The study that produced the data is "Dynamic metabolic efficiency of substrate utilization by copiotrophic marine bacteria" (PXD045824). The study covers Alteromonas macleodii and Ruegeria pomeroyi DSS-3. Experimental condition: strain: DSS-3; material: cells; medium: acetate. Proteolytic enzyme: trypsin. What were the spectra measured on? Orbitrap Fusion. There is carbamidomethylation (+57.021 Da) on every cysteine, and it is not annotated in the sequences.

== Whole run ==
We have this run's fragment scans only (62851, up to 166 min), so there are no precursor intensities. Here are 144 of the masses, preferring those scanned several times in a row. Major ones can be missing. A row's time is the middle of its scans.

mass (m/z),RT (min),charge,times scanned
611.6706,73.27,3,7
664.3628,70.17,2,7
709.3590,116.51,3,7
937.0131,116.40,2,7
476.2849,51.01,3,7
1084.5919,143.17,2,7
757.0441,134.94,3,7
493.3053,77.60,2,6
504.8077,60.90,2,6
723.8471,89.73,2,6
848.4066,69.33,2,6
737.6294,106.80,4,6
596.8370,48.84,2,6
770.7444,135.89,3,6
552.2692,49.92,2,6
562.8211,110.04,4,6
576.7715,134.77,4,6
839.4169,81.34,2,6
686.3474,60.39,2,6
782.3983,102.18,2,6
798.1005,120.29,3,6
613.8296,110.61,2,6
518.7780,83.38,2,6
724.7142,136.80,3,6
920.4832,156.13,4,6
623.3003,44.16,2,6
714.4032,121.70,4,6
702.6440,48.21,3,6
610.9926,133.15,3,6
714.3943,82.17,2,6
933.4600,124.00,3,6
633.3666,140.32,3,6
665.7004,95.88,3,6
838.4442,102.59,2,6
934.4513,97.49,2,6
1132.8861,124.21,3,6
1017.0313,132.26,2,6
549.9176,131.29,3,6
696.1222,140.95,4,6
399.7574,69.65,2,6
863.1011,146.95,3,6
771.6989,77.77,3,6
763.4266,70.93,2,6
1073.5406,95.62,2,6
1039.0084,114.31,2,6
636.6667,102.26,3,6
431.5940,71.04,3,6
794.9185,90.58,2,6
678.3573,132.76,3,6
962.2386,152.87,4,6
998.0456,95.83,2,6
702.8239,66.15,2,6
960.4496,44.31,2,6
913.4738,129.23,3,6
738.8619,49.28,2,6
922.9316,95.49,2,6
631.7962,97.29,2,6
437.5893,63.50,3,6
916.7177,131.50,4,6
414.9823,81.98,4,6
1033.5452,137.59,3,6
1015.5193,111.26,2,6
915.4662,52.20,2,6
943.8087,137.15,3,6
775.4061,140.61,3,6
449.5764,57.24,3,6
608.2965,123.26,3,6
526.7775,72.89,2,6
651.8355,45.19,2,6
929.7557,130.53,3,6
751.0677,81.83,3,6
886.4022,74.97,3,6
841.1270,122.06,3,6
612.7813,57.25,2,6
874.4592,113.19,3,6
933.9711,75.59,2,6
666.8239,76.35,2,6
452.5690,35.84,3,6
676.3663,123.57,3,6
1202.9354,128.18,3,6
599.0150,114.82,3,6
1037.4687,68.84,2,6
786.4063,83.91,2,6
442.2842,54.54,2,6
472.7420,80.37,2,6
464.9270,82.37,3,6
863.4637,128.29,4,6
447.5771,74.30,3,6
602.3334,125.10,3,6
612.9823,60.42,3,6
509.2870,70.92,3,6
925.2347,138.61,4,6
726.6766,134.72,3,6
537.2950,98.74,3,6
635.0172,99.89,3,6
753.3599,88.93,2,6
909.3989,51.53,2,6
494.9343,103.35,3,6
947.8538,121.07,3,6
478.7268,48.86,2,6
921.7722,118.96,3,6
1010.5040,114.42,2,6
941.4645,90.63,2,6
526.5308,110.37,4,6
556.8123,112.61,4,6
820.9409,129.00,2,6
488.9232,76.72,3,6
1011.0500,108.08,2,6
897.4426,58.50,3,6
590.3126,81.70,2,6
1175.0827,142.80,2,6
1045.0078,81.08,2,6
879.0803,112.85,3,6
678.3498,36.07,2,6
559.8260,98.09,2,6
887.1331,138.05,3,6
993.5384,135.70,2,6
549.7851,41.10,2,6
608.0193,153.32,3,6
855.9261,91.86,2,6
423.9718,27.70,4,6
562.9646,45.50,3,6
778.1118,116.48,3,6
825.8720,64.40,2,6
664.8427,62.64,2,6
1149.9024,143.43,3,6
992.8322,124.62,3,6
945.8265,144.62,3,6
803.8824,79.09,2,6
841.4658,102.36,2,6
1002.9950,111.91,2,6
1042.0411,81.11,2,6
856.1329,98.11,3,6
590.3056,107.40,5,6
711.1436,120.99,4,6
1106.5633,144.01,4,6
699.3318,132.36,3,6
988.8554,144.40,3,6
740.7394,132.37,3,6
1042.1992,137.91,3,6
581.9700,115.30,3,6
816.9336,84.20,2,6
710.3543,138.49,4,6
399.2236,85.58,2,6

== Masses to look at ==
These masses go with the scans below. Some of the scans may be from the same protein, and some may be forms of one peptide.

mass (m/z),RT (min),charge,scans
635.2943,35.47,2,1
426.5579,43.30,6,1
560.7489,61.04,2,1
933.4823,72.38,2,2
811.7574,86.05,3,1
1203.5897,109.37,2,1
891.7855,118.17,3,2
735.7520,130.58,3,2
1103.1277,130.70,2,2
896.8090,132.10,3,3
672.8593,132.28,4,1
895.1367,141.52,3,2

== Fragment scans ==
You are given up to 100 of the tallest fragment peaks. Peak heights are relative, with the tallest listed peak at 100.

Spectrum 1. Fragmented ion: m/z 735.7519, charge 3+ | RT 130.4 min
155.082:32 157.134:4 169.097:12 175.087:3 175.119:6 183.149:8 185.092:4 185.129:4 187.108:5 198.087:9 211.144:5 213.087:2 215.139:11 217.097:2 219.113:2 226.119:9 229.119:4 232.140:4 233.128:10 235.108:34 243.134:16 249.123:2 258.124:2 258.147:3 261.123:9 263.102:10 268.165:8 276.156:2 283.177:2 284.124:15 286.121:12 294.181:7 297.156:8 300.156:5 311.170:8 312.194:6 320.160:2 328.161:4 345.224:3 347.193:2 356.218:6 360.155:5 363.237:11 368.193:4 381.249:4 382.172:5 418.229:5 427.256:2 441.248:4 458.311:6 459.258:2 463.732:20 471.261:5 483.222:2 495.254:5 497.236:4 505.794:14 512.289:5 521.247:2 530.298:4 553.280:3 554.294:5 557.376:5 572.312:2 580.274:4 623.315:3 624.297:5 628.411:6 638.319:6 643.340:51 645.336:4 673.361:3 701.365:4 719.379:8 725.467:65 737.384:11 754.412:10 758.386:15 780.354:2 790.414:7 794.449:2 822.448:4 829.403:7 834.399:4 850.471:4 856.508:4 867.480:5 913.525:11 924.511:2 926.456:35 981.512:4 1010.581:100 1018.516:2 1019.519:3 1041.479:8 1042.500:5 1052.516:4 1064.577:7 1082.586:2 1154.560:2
Top hit: LELANGGVIGGTIPGMPAVLLGR
Estimated confidence: very high
Protein: Penicillin amidase family protein (SPO2078, Q5LRP7)
Matched peaks:
1010.58,y10
725.47,y7
243.13,b2
505.79,y10 2+
286.12,PGM internal
913.53,y9
737.38,b8-NH3
363.24,y7 2+
215.14,a2
754.41,b8
268.17,IPG internal
294.18,TIP-H2O internal
1064.58,b12-H2O
458.31,y4
175.12,y1
312.19,TIP internal
356.22,b3
638.32,b7-NH3
628.41,y6
557.38,y5
328.16,NGGV internal
850.47,b9-NH3
232.14,y2
856.51,y8
381.25,PAVL internal
345.22,y3
553.28,PGMPAV internal
924.51,b10
427.26,b4
1082.59,b12
Probably co-isolated: DFPYPLTFALDPADPQAAEK (3+), giving b2 263.10, y2 276.16, y3 347.19, b3 360.16, y4 418.23, y6 643.34, y8 829.40, b7 834.40, y9 926.46, y10 1041.48

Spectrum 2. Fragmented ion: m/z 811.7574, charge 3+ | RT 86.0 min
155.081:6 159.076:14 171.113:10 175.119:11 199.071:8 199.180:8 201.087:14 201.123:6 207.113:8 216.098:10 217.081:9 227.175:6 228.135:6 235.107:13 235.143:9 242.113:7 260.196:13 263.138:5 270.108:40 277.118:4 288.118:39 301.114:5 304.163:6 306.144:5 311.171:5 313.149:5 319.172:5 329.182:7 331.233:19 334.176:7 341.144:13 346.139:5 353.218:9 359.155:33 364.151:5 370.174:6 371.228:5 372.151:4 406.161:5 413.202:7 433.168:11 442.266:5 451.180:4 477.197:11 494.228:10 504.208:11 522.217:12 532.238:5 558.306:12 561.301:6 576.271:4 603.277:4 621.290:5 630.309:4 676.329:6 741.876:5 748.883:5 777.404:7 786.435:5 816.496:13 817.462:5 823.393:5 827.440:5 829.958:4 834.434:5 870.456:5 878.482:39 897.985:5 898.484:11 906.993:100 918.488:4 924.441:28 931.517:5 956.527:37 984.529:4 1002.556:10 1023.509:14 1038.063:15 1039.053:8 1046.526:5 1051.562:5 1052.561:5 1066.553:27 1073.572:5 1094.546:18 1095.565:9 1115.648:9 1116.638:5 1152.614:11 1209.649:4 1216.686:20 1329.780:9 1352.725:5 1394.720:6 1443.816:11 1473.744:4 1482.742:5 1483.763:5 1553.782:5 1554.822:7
Top hit: ASEAYVGPSQNLTLADRETVALK
Estimated confidence: very high
Protein: Penicillin amidase family protein (SPO2078, Q5LRP7)
Matched peaks:
906.99,y17 2+
270.11,b3-H2O
878.48,y16 2+
288.12,b3
956.53,y18 2+
359.16,b4
1216.69,y11
331.23,y3
1038.06,y19 2+
159.08,b2
201.09,EA internal
341.14,b4-H2O
235.11,AY internal
816.50,y7
260.20,y2
522.22,b5
504.21,b5-H2O
898.48,y17-NH3 2+
1443.82,y13
1002.56,y9
216.10,SQ internal
494.23,a5
171.11,VA internal
1329.78,y12
217.08,SE internal
235.14,YV-CO internal
1115.65,y10
199.07,SE-H2O internal
207.11,AY-CO internal
329.18,NLT internal
334.18,AYV internal
242.11,GPS internal
155.08,GP internal
201.12,TV internal
370.17,GPSQ internal
228.14,NL internal
364.15,EAY internal
786.44,y14 2+
897.99,y17-H2O 2+
1073.57,y20 2+
931.52,y8
346.14,EAY-H2O internal
313.15,PSQ internal
442.27,NLTL internal
311.17,NLT-H2O internal
263.14,YV internal
621.29,b6
829.96,y15 2+
603.28,b6-H2O
451.18,SEAY internal

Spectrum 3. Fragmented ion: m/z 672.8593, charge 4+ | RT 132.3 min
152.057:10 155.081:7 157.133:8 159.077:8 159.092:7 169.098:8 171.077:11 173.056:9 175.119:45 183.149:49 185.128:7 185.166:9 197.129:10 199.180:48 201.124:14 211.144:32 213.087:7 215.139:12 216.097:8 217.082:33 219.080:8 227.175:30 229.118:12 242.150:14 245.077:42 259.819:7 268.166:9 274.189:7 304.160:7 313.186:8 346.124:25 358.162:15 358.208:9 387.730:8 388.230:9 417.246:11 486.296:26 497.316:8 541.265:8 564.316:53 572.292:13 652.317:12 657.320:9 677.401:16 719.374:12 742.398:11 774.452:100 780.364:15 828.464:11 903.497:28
Top hit: LITDELGPLADEYKQVEPLFIER
Estimated confidence: high
Protein: Penicillin amidase family protein (SPO2078, Q5LRP7)
Matched peaks:
774.45,y6
564.32,y4
183.15,PL-CO internal
199.18,a2
175.12,y1
245.08,DE internal
217.08,TD internal
211.14,PL internal
227.18,b2
903.50,y7
346.12,TDE internal
677.40,y5
358.16,DEL internal
201.12,VE-CO internal
572.29,b5
229.12,VE internal
215.14,IT internal
742.40,b7
417.25,y3
197.13,IT-H2O internal
268.17,LGP internal
387.73,y6 2+
157.13,LA-CO internal
304.16,y2
185.13,LA internal
155.08,GP internal

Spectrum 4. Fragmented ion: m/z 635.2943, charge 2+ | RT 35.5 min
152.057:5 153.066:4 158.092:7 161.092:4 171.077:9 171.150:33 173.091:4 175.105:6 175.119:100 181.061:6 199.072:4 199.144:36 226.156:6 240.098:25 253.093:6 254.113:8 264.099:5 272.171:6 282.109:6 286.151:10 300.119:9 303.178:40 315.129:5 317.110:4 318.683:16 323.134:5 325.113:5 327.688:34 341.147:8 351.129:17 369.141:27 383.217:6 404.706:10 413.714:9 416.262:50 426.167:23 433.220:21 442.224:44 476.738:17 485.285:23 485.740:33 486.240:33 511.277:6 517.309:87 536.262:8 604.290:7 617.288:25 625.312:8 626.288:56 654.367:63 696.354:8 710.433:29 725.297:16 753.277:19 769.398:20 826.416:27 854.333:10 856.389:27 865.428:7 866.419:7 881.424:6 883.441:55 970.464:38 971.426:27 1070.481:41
Top hit: [-17.0265]-QSTSGGDHTLQR
Estimated confidence: very high
Protein: Penicillin amidase family protein (SPO2078, Q5LRP7)
Matched peaks:
175.12,y1
517.31,y4
654.37,y5
626.29,parent-H2O 2+
883.44,y8
416.26,y3
442.22,y8 2+
303.18,y2
970.46,y9
486.24,y9 2+ isotope
485.74,y9 2+
826.42,y7
369.14,b4-H2O
426.17,b5-H2O
433.22,y8-H2O 2+
769.40,y6
753.28,b8
476.74,y9-H2O 2+
854.33,b9
404.71,y7-H2O 2+
286.15,y2-NH3
171.08,a2
300.12,b3
413.71,y7 2+
536.26,y10 2+
866.42,y8-NH3
865.43,y8-H2O
158.09,y1-NH3
253.09,DH internal
181.06,b2-H2O
282.11,b3-H2O
317.11,SGGD internal
199.07,b2
Probably co-isolated: VVVDCANGAAHR (2+), giving b2 199.14, y3 383.22, y5 511.28, y7 696.35, y8 856.39, y10 1070.48

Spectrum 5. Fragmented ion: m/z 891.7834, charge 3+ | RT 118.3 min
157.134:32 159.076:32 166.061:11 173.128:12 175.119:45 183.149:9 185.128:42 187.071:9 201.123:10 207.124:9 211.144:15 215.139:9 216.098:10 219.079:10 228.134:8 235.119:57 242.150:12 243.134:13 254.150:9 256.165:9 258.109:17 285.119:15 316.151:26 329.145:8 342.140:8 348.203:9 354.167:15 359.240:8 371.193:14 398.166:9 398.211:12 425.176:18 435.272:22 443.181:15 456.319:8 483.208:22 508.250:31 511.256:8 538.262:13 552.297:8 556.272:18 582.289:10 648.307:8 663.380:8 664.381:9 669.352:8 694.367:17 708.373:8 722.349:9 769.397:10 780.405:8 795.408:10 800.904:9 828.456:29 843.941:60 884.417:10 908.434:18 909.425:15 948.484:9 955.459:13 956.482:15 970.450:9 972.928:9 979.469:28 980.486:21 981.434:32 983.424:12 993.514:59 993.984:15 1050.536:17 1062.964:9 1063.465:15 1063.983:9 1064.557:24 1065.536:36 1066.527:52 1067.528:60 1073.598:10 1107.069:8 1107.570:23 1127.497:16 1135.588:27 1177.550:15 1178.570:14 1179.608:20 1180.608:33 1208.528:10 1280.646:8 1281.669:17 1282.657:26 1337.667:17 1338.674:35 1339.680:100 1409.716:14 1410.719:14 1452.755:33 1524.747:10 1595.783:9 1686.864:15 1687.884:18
Top hit: SASGGTLLANDPHLGFAAPSTWYLAR
Estimated confidence: very high
Protein: Penicillin amidase family protein (SPO2078, Q5LRP7)
Matched peaks:
1339.68,y12
1067.53,b22-H2O 2+
843.94,y15 2+
993.51,y8
175.12,y1
1452.76,y13
159.08,b2
1135.59,y10
1282.66,y11
1064.56,y9
556.27,b7-H2O
1050.54,y19 2+
993.98,y18 2+
285.12,b4-H2O
1686.86,y15
216.10,ASG internal
795.41,y14 2+
398.17,ANDP internal
970.45,b11-NH3
348.20,PHL internal
1107.07,y20 2+
669.35,b8-H2O
359.24,y3
342.14,b5-H2O

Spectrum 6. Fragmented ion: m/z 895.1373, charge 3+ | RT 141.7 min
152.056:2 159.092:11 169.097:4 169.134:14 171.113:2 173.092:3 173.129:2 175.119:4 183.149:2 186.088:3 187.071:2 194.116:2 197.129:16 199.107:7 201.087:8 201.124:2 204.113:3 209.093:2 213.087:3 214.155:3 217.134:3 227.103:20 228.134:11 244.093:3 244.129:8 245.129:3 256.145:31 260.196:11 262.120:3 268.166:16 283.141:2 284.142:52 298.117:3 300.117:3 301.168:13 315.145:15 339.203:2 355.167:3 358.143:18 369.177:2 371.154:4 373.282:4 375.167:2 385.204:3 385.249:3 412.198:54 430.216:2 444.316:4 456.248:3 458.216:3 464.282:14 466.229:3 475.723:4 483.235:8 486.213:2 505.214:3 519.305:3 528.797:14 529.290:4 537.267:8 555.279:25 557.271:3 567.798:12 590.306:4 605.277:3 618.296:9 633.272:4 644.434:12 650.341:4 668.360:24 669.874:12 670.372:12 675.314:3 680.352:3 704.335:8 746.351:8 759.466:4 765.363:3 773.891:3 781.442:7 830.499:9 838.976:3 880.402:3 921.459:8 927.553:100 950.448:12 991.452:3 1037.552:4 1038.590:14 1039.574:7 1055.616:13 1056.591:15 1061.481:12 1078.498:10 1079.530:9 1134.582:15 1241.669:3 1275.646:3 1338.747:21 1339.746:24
Top hit: GAPEMFLFNAPVAPWQPADSLAIIK
Estimated confidence: very high
Protein: Penicillin amidase family protein (SPO2078, Q5LRP7)
Matched peaks:
927.55,y9
412.20,PWQ internal
555.28,PADSLA internal
1339.75,y12 isotope
1338.75,y12
358.14,PEM internal
268.17,APV internal
1038.59,y10-NH3
464.28,y9 2+
1055.62,y10
670.37,y12 2+ isotope
1061.48,b10-NH3
669.87,y12 2+
644.43,y6
159.09,imm W
260.20,y2
1078.50,b10
618.30,PEMFL internal
830.50,y8
483.24,APWQ internal
746.35,b7
373.28,y3
633.27,b6
759.47,y7
371.15,PADS internal
444.32,y4
355.17,b4
505.21,PEMF internal
519.31,y10-H2O 2+
838.98,y16 2+
1241.67,y11
765.36,PEMFLF internal
605.28,a6
385.25,SLAI internal
339.20,APVA internal
283.14,NAP internal

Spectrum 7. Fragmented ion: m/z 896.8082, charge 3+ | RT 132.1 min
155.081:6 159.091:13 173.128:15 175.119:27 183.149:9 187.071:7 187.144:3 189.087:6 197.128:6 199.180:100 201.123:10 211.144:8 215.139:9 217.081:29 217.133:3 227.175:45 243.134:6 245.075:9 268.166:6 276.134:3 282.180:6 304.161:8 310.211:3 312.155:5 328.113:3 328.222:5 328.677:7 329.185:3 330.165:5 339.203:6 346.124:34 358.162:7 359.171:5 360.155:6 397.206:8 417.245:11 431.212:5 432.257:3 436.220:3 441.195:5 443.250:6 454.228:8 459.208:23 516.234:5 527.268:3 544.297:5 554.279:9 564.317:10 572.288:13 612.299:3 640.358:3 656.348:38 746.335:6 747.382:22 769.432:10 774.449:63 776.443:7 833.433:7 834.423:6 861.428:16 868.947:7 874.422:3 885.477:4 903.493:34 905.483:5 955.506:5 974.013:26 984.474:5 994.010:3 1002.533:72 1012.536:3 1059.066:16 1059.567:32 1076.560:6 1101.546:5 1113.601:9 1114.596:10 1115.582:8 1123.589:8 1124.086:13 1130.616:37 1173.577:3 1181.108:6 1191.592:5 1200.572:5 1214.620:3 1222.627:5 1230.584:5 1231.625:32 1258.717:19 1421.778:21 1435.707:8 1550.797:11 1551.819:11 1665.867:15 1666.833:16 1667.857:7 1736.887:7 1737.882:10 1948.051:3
Same neutral mass as scan 3, at another charge and at about the same time. Shared peaks include scan 3's b2, b5, y1, y2, y3, y4, y6 and y7.
Top hit: LITDELGPLADEYKQVEPLFIER
Estimated confidence: very high
Protein: Penicillin amidase family protein (SPO2078, Q5LRP7)
Matched peaks:
199.18,a2
1002.53,y17 2+
774.45,y6
227.18,b2
1130.62,y9
346.12,TDE internal
903.49,y7
1231.63,y21 2+
1059.57,y18 2+ isotope
217.08,TD internal
175.12,y1
974.01,y16 2+
459.21,ITDE internal
1421.78,y11
1258.72,y10
1059.07,y18 2+
1665.87,y13
572.29,b5
1124.09,y19 2+ isotope
417.25,y3
1114.60,y19-H2O 2+
564.32,y4
1737.88,y14 isotope
245.08,DE internal
554.28,b5-H2O
183.15,PL-CO internal
1113.60,y9-NH3
215.14,IT internal
211.14,PL internal
397.21,ELGP internal
304.16,y2
454.23,QVEP internal
1123.59,y19 2+
833.43,y13 2+
868.95,y14 2+
1736.89,y14
358.16,DEL internal
187.07,AD internal
1181.11,y20 2+
155.08,GP internal
282.18,PLA internal
197.13,IT-H2O internal
268.17,LGP internal
243.13,EL internal
189.09,TD-CO internal
339.20,y5 2+
443.25,b4
330.17,ITD internal
312.16,ITD-H2O internal
1222.63,y21-H2O 2+
544.30,a5
328.22,b3
885.48,y7-H2O
187.14,IT-CO internal
994.01,y17-NH3 2+
328.11,TDE-H2O internal
310.21,b3-H2O

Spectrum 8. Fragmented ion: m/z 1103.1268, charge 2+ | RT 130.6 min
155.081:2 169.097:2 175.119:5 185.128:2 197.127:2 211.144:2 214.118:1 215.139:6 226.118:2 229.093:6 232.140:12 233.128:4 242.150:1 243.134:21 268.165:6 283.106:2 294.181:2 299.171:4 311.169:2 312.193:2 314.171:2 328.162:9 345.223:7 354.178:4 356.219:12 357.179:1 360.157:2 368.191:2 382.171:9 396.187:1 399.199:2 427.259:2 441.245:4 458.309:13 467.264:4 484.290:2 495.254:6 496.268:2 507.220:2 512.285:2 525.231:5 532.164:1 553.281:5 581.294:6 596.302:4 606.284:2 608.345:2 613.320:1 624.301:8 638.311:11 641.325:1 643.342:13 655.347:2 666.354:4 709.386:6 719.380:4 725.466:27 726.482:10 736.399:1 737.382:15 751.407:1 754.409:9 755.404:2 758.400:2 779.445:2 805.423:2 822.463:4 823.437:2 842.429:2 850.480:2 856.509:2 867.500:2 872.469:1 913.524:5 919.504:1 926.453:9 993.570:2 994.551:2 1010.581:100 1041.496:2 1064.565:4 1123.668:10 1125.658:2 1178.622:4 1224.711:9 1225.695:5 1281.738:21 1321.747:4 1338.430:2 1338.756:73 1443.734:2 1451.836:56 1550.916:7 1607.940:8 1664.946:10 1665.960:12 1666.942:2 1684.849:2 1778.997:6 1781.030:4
Same neutral mass as scan 1, at another charge and at about the same time. Shared peaks include that scan's y1, y2, y3, y4, y7, y8, y9 and y10.
Top hit: LELANGGVIGGTIPGMPAVLLGR
Estimated confidence: very high
Protein: Penicillin amidase family protein (SPO2078, Q5LRP7)
Matched peaks:
1010.58,y10
1338.76,y14
1451.84,y15
725.47,y7
1281.74,y13
243.13,b2
737.38,b8-NH3
458.31,y4
1665.96,y18 isotope
232.14,y2
356.22,b3
638.31,b7-NH3
1664.95,y18
1123.67,y11
1224.71,y12
328.16,NGGV internal
754.41,b8
1607.94,y17
345.22,y3
1550.92,y16
581.29,b6-NH3
215.14,a2
1779.00,y19
268.17,IPG internal
229.09,NGG internal
553.28,PGMPAV internal
913.52,y9
175.12,y1
299.17,LAN internal
1064.57,b12-H2O
1321.75,y14-NH3
314.17,ELA internal
211.14,IP internal
312.19,TIP internal
169.10,PA internal
427.26,b4
185.13,LA internal
294.18,TIP-H2O internal
867.50,b9
856.51,y8
655.35,b7
155.08,PG internal
214.12,GGV internal
736.40,b8-H2O

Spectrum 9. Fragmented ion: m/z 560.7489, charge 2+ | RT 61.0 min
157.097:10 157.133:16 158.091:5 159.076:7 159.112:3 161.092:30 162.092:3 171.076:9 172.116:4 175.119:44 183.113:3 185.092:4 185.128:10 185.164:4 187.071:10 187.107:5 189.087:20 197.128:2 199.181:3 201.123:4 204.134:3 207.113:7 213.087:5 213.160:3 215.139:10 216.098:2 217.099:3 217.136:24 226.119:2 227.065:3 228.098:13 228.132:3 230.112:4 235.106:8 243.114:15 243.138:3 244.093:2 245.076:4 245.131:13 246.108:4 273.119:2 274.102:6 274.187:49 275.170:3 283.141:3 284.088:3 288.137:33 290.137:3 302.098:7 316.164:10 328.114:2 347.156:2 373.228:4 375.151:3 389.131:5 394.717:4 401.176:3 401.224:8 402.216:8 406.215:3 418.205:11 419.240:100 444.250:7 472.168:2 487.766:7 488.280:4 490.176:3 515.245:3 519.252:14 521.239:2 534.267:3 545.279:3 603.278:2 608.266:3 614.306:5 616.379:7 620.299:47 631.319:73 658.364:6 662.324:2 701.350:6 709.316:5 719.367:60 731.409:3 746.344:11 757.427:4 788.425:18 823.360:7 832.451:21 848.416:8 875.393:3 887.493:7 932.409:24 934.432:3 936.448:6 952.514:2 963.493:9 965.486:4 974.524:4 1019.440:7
Top hit: TSGEDPDPFR
Estimated confidence: very high
Protein: Penicillin amidase family protein (SPO2078, Q5LRP7)
Matched peaks:
419.24,y3
631.32,y5
175.12,y1
161.09,a2
932.41,y8
189.09,b2
228.10,b3-H2O
746.34,y6
316.16,y5 2+
171.08,b2-H2O
402.22,y3-NH3
302.10,GED internal
1019.44,y9
274.10,SGE internal
389.13,SGED internal
158.09,y1-NH3
246.11,b3
875.39,y7
490.18,b5
534.27,y4
375.15,b4
284.09,GED-H2O internal
347.16,a4
472.17,b5-H2O
328.11,DPD internal
Probably co-isolated: GVMIVTTGADR (2+), giving b2 157.10, b3 288.14, b4 401.22, y4 418.21, y5 519.25, y6 620.30, y7 719.37, y8 832.45, y9 963.49

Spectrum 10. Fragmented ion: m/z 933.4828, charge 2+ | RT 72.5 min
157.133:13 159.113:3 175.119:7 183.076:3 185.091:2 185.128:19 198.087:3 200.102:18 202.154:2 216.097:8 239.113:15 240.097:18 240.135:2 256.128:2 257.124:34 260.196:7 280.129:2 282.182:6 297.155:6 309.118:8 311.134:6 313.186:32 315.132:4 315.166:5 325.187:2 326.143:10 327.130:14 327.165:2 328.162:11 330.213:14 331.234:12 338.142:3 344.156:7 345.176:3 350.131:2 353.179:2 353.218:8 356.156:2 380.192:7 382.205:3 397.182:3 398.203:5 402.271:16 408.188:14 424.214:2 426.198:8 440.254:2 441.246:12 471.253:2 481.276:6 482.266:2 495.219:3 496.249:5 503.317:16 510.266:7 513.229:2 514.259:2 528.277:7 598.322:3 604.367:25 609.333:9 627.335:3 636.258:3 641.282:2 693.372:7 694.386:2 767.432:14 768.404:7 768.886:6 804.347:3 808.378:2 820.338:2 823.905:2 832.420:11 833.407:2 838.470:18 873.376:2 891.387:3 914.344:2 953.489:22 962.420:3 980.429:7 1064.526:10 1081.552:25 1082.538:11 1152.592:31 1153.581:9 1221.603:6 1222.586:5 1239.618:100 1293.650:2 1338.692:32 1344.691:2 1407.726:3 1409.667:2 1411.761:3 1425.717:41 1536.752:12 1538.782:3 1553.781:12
Top hit: LAQQSVSAQDAYTTAALK
Estimated confidence: very high
Protein: Penicillin amidase family protein (SPO2078, Q5LRP7)
Matched peaks:
1239.62,y12
1425.72,y14
257.12,QQ internal
313.19,b3
1338.69,y13
1152.59,y11
1081.55,y10
604.37,y6
953.49,y9
185.13,b2
200.10,AQ internal
838.47,y8
503.32,y5
402.27,y4
767.43,y7
157.13,a2
331.23,y3
1536.75,y15-NH3
441.25,b4
1553.78,y15
328.16,AQQ internal
832.42,y16-H2O 2+
1064.53,y10-NH3
326.14,QQS-H2O internal
609.33,b6-H2O
216.10,QS internal
260.20,y2
344.16,QQS internal
528.28,b5
510.27,b5-H2O
1221.60,y12-H2O
297.16,QSV-H2O internal
768.89,y15-NH3 2+
315.17,QSV internal
1222.59,y12-NH3
315.13,AQD internal
1407.73,y14-H2O
345.18,SVSA internal
198.09,QS-H2O internal
424.21,b4-NH3

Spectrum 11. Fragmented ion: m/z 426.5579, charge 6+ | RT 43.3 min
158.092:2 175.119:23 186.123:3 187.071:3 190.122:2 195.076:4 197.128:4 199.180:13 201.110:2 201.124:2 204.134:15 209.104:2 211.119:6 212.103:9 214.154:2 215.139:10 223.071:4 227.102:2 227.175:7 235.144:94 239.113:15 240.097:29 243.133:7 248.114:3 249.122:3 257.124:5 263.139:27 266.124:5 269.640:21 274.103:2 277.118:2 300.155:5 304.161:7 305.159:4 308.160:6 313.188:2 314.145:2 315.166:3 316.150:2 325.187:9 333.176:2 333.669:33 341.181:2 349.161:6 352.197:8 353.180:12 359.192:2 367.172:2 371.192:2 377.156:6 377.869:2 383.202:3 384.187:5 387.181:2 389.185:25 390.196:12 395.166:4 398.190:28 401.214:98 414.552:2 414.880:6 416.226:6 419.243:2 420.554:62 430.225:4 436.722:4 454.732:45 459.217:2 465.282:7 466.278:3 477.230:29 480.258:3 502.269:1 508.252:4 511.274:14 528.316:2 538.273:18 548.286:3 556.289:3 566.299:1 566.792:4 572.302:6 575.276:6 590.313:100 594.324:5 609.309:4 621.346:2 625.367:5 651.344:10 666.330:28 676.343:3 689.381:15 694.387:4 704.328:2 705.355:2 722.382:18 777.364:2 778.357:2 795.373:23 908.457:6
Top hit: TLLPLIGADLWFTGEAAPEGTPER
Estimated confidence: low
Protein: Penicillin amidase family protein (SPO2078, Q5LRP7), if the peptide is right
Matched peaks:
401.21,y3
175.12,y1
215.14,b2
304.16,y2
384.19,y3-NH3
197.13,b2-H2O
383.20,y3-H2O
201.11,y3 2+
158.09,y1-NH3
Probably co-isolated: YVLSGEGK (2+), giving y2 204.13, b2 263.14, y3 333.18, y4 390.20, y5 477.23, y6 590.31, y7 689.38

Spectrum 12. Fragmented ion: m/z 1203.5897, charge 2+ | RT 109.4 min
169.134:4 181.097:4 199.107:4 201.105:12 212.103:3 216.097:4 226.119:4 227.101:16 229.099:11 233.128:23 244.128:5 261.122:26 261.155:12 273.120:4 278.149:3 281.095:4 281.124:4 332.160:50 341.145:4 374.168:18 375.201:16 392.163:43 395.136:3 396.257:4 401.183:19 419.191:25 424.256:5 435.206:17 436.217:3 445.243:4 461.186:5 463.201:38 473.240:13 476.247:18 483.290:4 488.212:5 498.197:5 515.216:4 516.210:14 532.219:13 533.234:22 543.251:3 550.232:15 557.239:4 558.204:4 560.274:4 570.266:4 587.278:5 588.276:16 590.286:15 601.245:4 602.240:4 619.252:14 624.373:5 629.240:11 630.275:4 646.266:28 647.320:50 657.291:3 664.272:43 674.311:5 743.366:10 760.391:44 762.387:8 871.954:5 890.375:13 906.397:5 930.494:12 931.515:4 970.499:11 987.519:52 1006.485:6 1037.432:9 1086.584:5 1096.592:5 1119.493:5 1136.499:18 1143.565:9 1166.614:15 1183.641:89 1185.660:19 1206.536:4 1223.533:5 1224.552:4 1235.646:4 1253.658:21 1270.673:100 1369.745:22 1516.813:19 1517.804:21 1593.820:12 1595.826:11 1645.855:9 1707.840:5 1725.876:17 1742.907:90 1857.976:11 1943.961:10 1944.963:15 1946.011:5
Top hit: MPYASNPEFVSPVGGILGNTNNK
Estimated confidence: very high
Protein: Penicillin amidase family protein (SPO2078, Q5LRP7)
Matched peaks:
1270.67,y13
1742.91,y17
1183.64,y12
987.52,y10
332.16,PYA internal
647.32,y6
760.39,y7
664.27,b6
392.16,b3
463.20,b4
646.27,b6-H2O
261.12,PY internal
419.19,PYAS internal
233.13,PY-CO internal
1369.75,y14
533.23,PYASN internal
1253.66,y13-NH3
1517.80,y15 isotope
1516.81,y15
476.25,y4
374.17,PEF internal
1136.50,b10
435.21,a4
1725.88,y17-NH3
227.10,PE internal
375.20,y3
590.29,y5
1944.96,y19 isotope
550.23,b5
1166.61,y12-NH3
473.24,PEFV internal
890.38,b8
532.22,b5-H2O
201.11,a2
261.16,y2
930.49,y9
229.10,b2
970.50,y10-NH3
1943.96,y19
743.37,y7-NH3
1037.43,b9
1645.86,y16
488.21,NPEF internal
1086.58,y11
1119.49,b10-NH3
871.95,y17 2+
1223.53,b11
424.26,PVGGI internal
244.13,y2-NH3
273.12,ASN internal
341.15,NPE internal
216.10,NT internal
199.11,PE-CO internal
560.27,PEFVS internal
630.28,y6-NH3
212.10,NP internal

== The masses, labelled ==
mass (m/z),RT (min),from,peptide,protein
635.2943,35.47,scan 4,[-17.0265]-QSTSGGDHTLQR,Penicillin amidase family protein (Q5LRP7)
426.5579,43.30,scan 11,TLLPLIGADLWFTGEAAPEGTPER (uncertain),"Penicillin amidase family protein (Q5LRP7), if the peptide is right"
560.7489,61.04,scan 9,TSGEDPDPFR,Penicillin amidase family protein (Q5LRP7)
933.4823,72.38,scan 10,LAQQSVSAQDAYTTAALK,Penicillin amidase family protein (Q5LRP7)
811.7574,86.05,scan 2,ASEAYVGPSQNLTLADRETVALK,Penicillin amidase family protein (Q5LRP7)
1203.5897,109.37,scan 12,MPYASNPEFVSPVGGILGNTNNK,Penicillin amidase family protein (Q5LRP7)
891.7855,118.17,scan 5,SASGGTLLANDPHLGFAAPSTWYLAR,Penicillin amidase family protein (Q5LRP7)
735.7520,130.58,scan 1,LELANGGVIGGTIPGMPAVLLGR,Penicillin amidase family protein (Q5LRP7)
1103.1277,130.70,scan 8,LELANGGVIGGTIPGMPAVLLGR,Penicillin amidase family protein (Q5LRP7)
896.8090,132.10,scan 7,LITDELGPLADEYKQVEPLFIER,Penicillin amidase family protein (Q5LRP7)
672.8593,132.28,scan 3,LITDELGPLADEYKQVEPLFIER,Penicillin amidase family protein (Q5LRP7)
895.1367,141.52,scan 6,GAPEMFLFNAPVAPWQPADSLAIIK,Penicillin amidase family protein (Q5LRP7)

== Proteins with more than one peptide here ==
- Scans 1, 2, 3, 4, 5, 6, 7, 8, 9, 10 and 12: 9 peptides of Penicillin amidase family protein (SPO2078, Q5LRP7). These scans cover residues 120-137, 158-182, 272-320, 437-459, 492-514, 626-648, 726-737 and 740-749 of its 822 residues. Scan 11 may belong here too.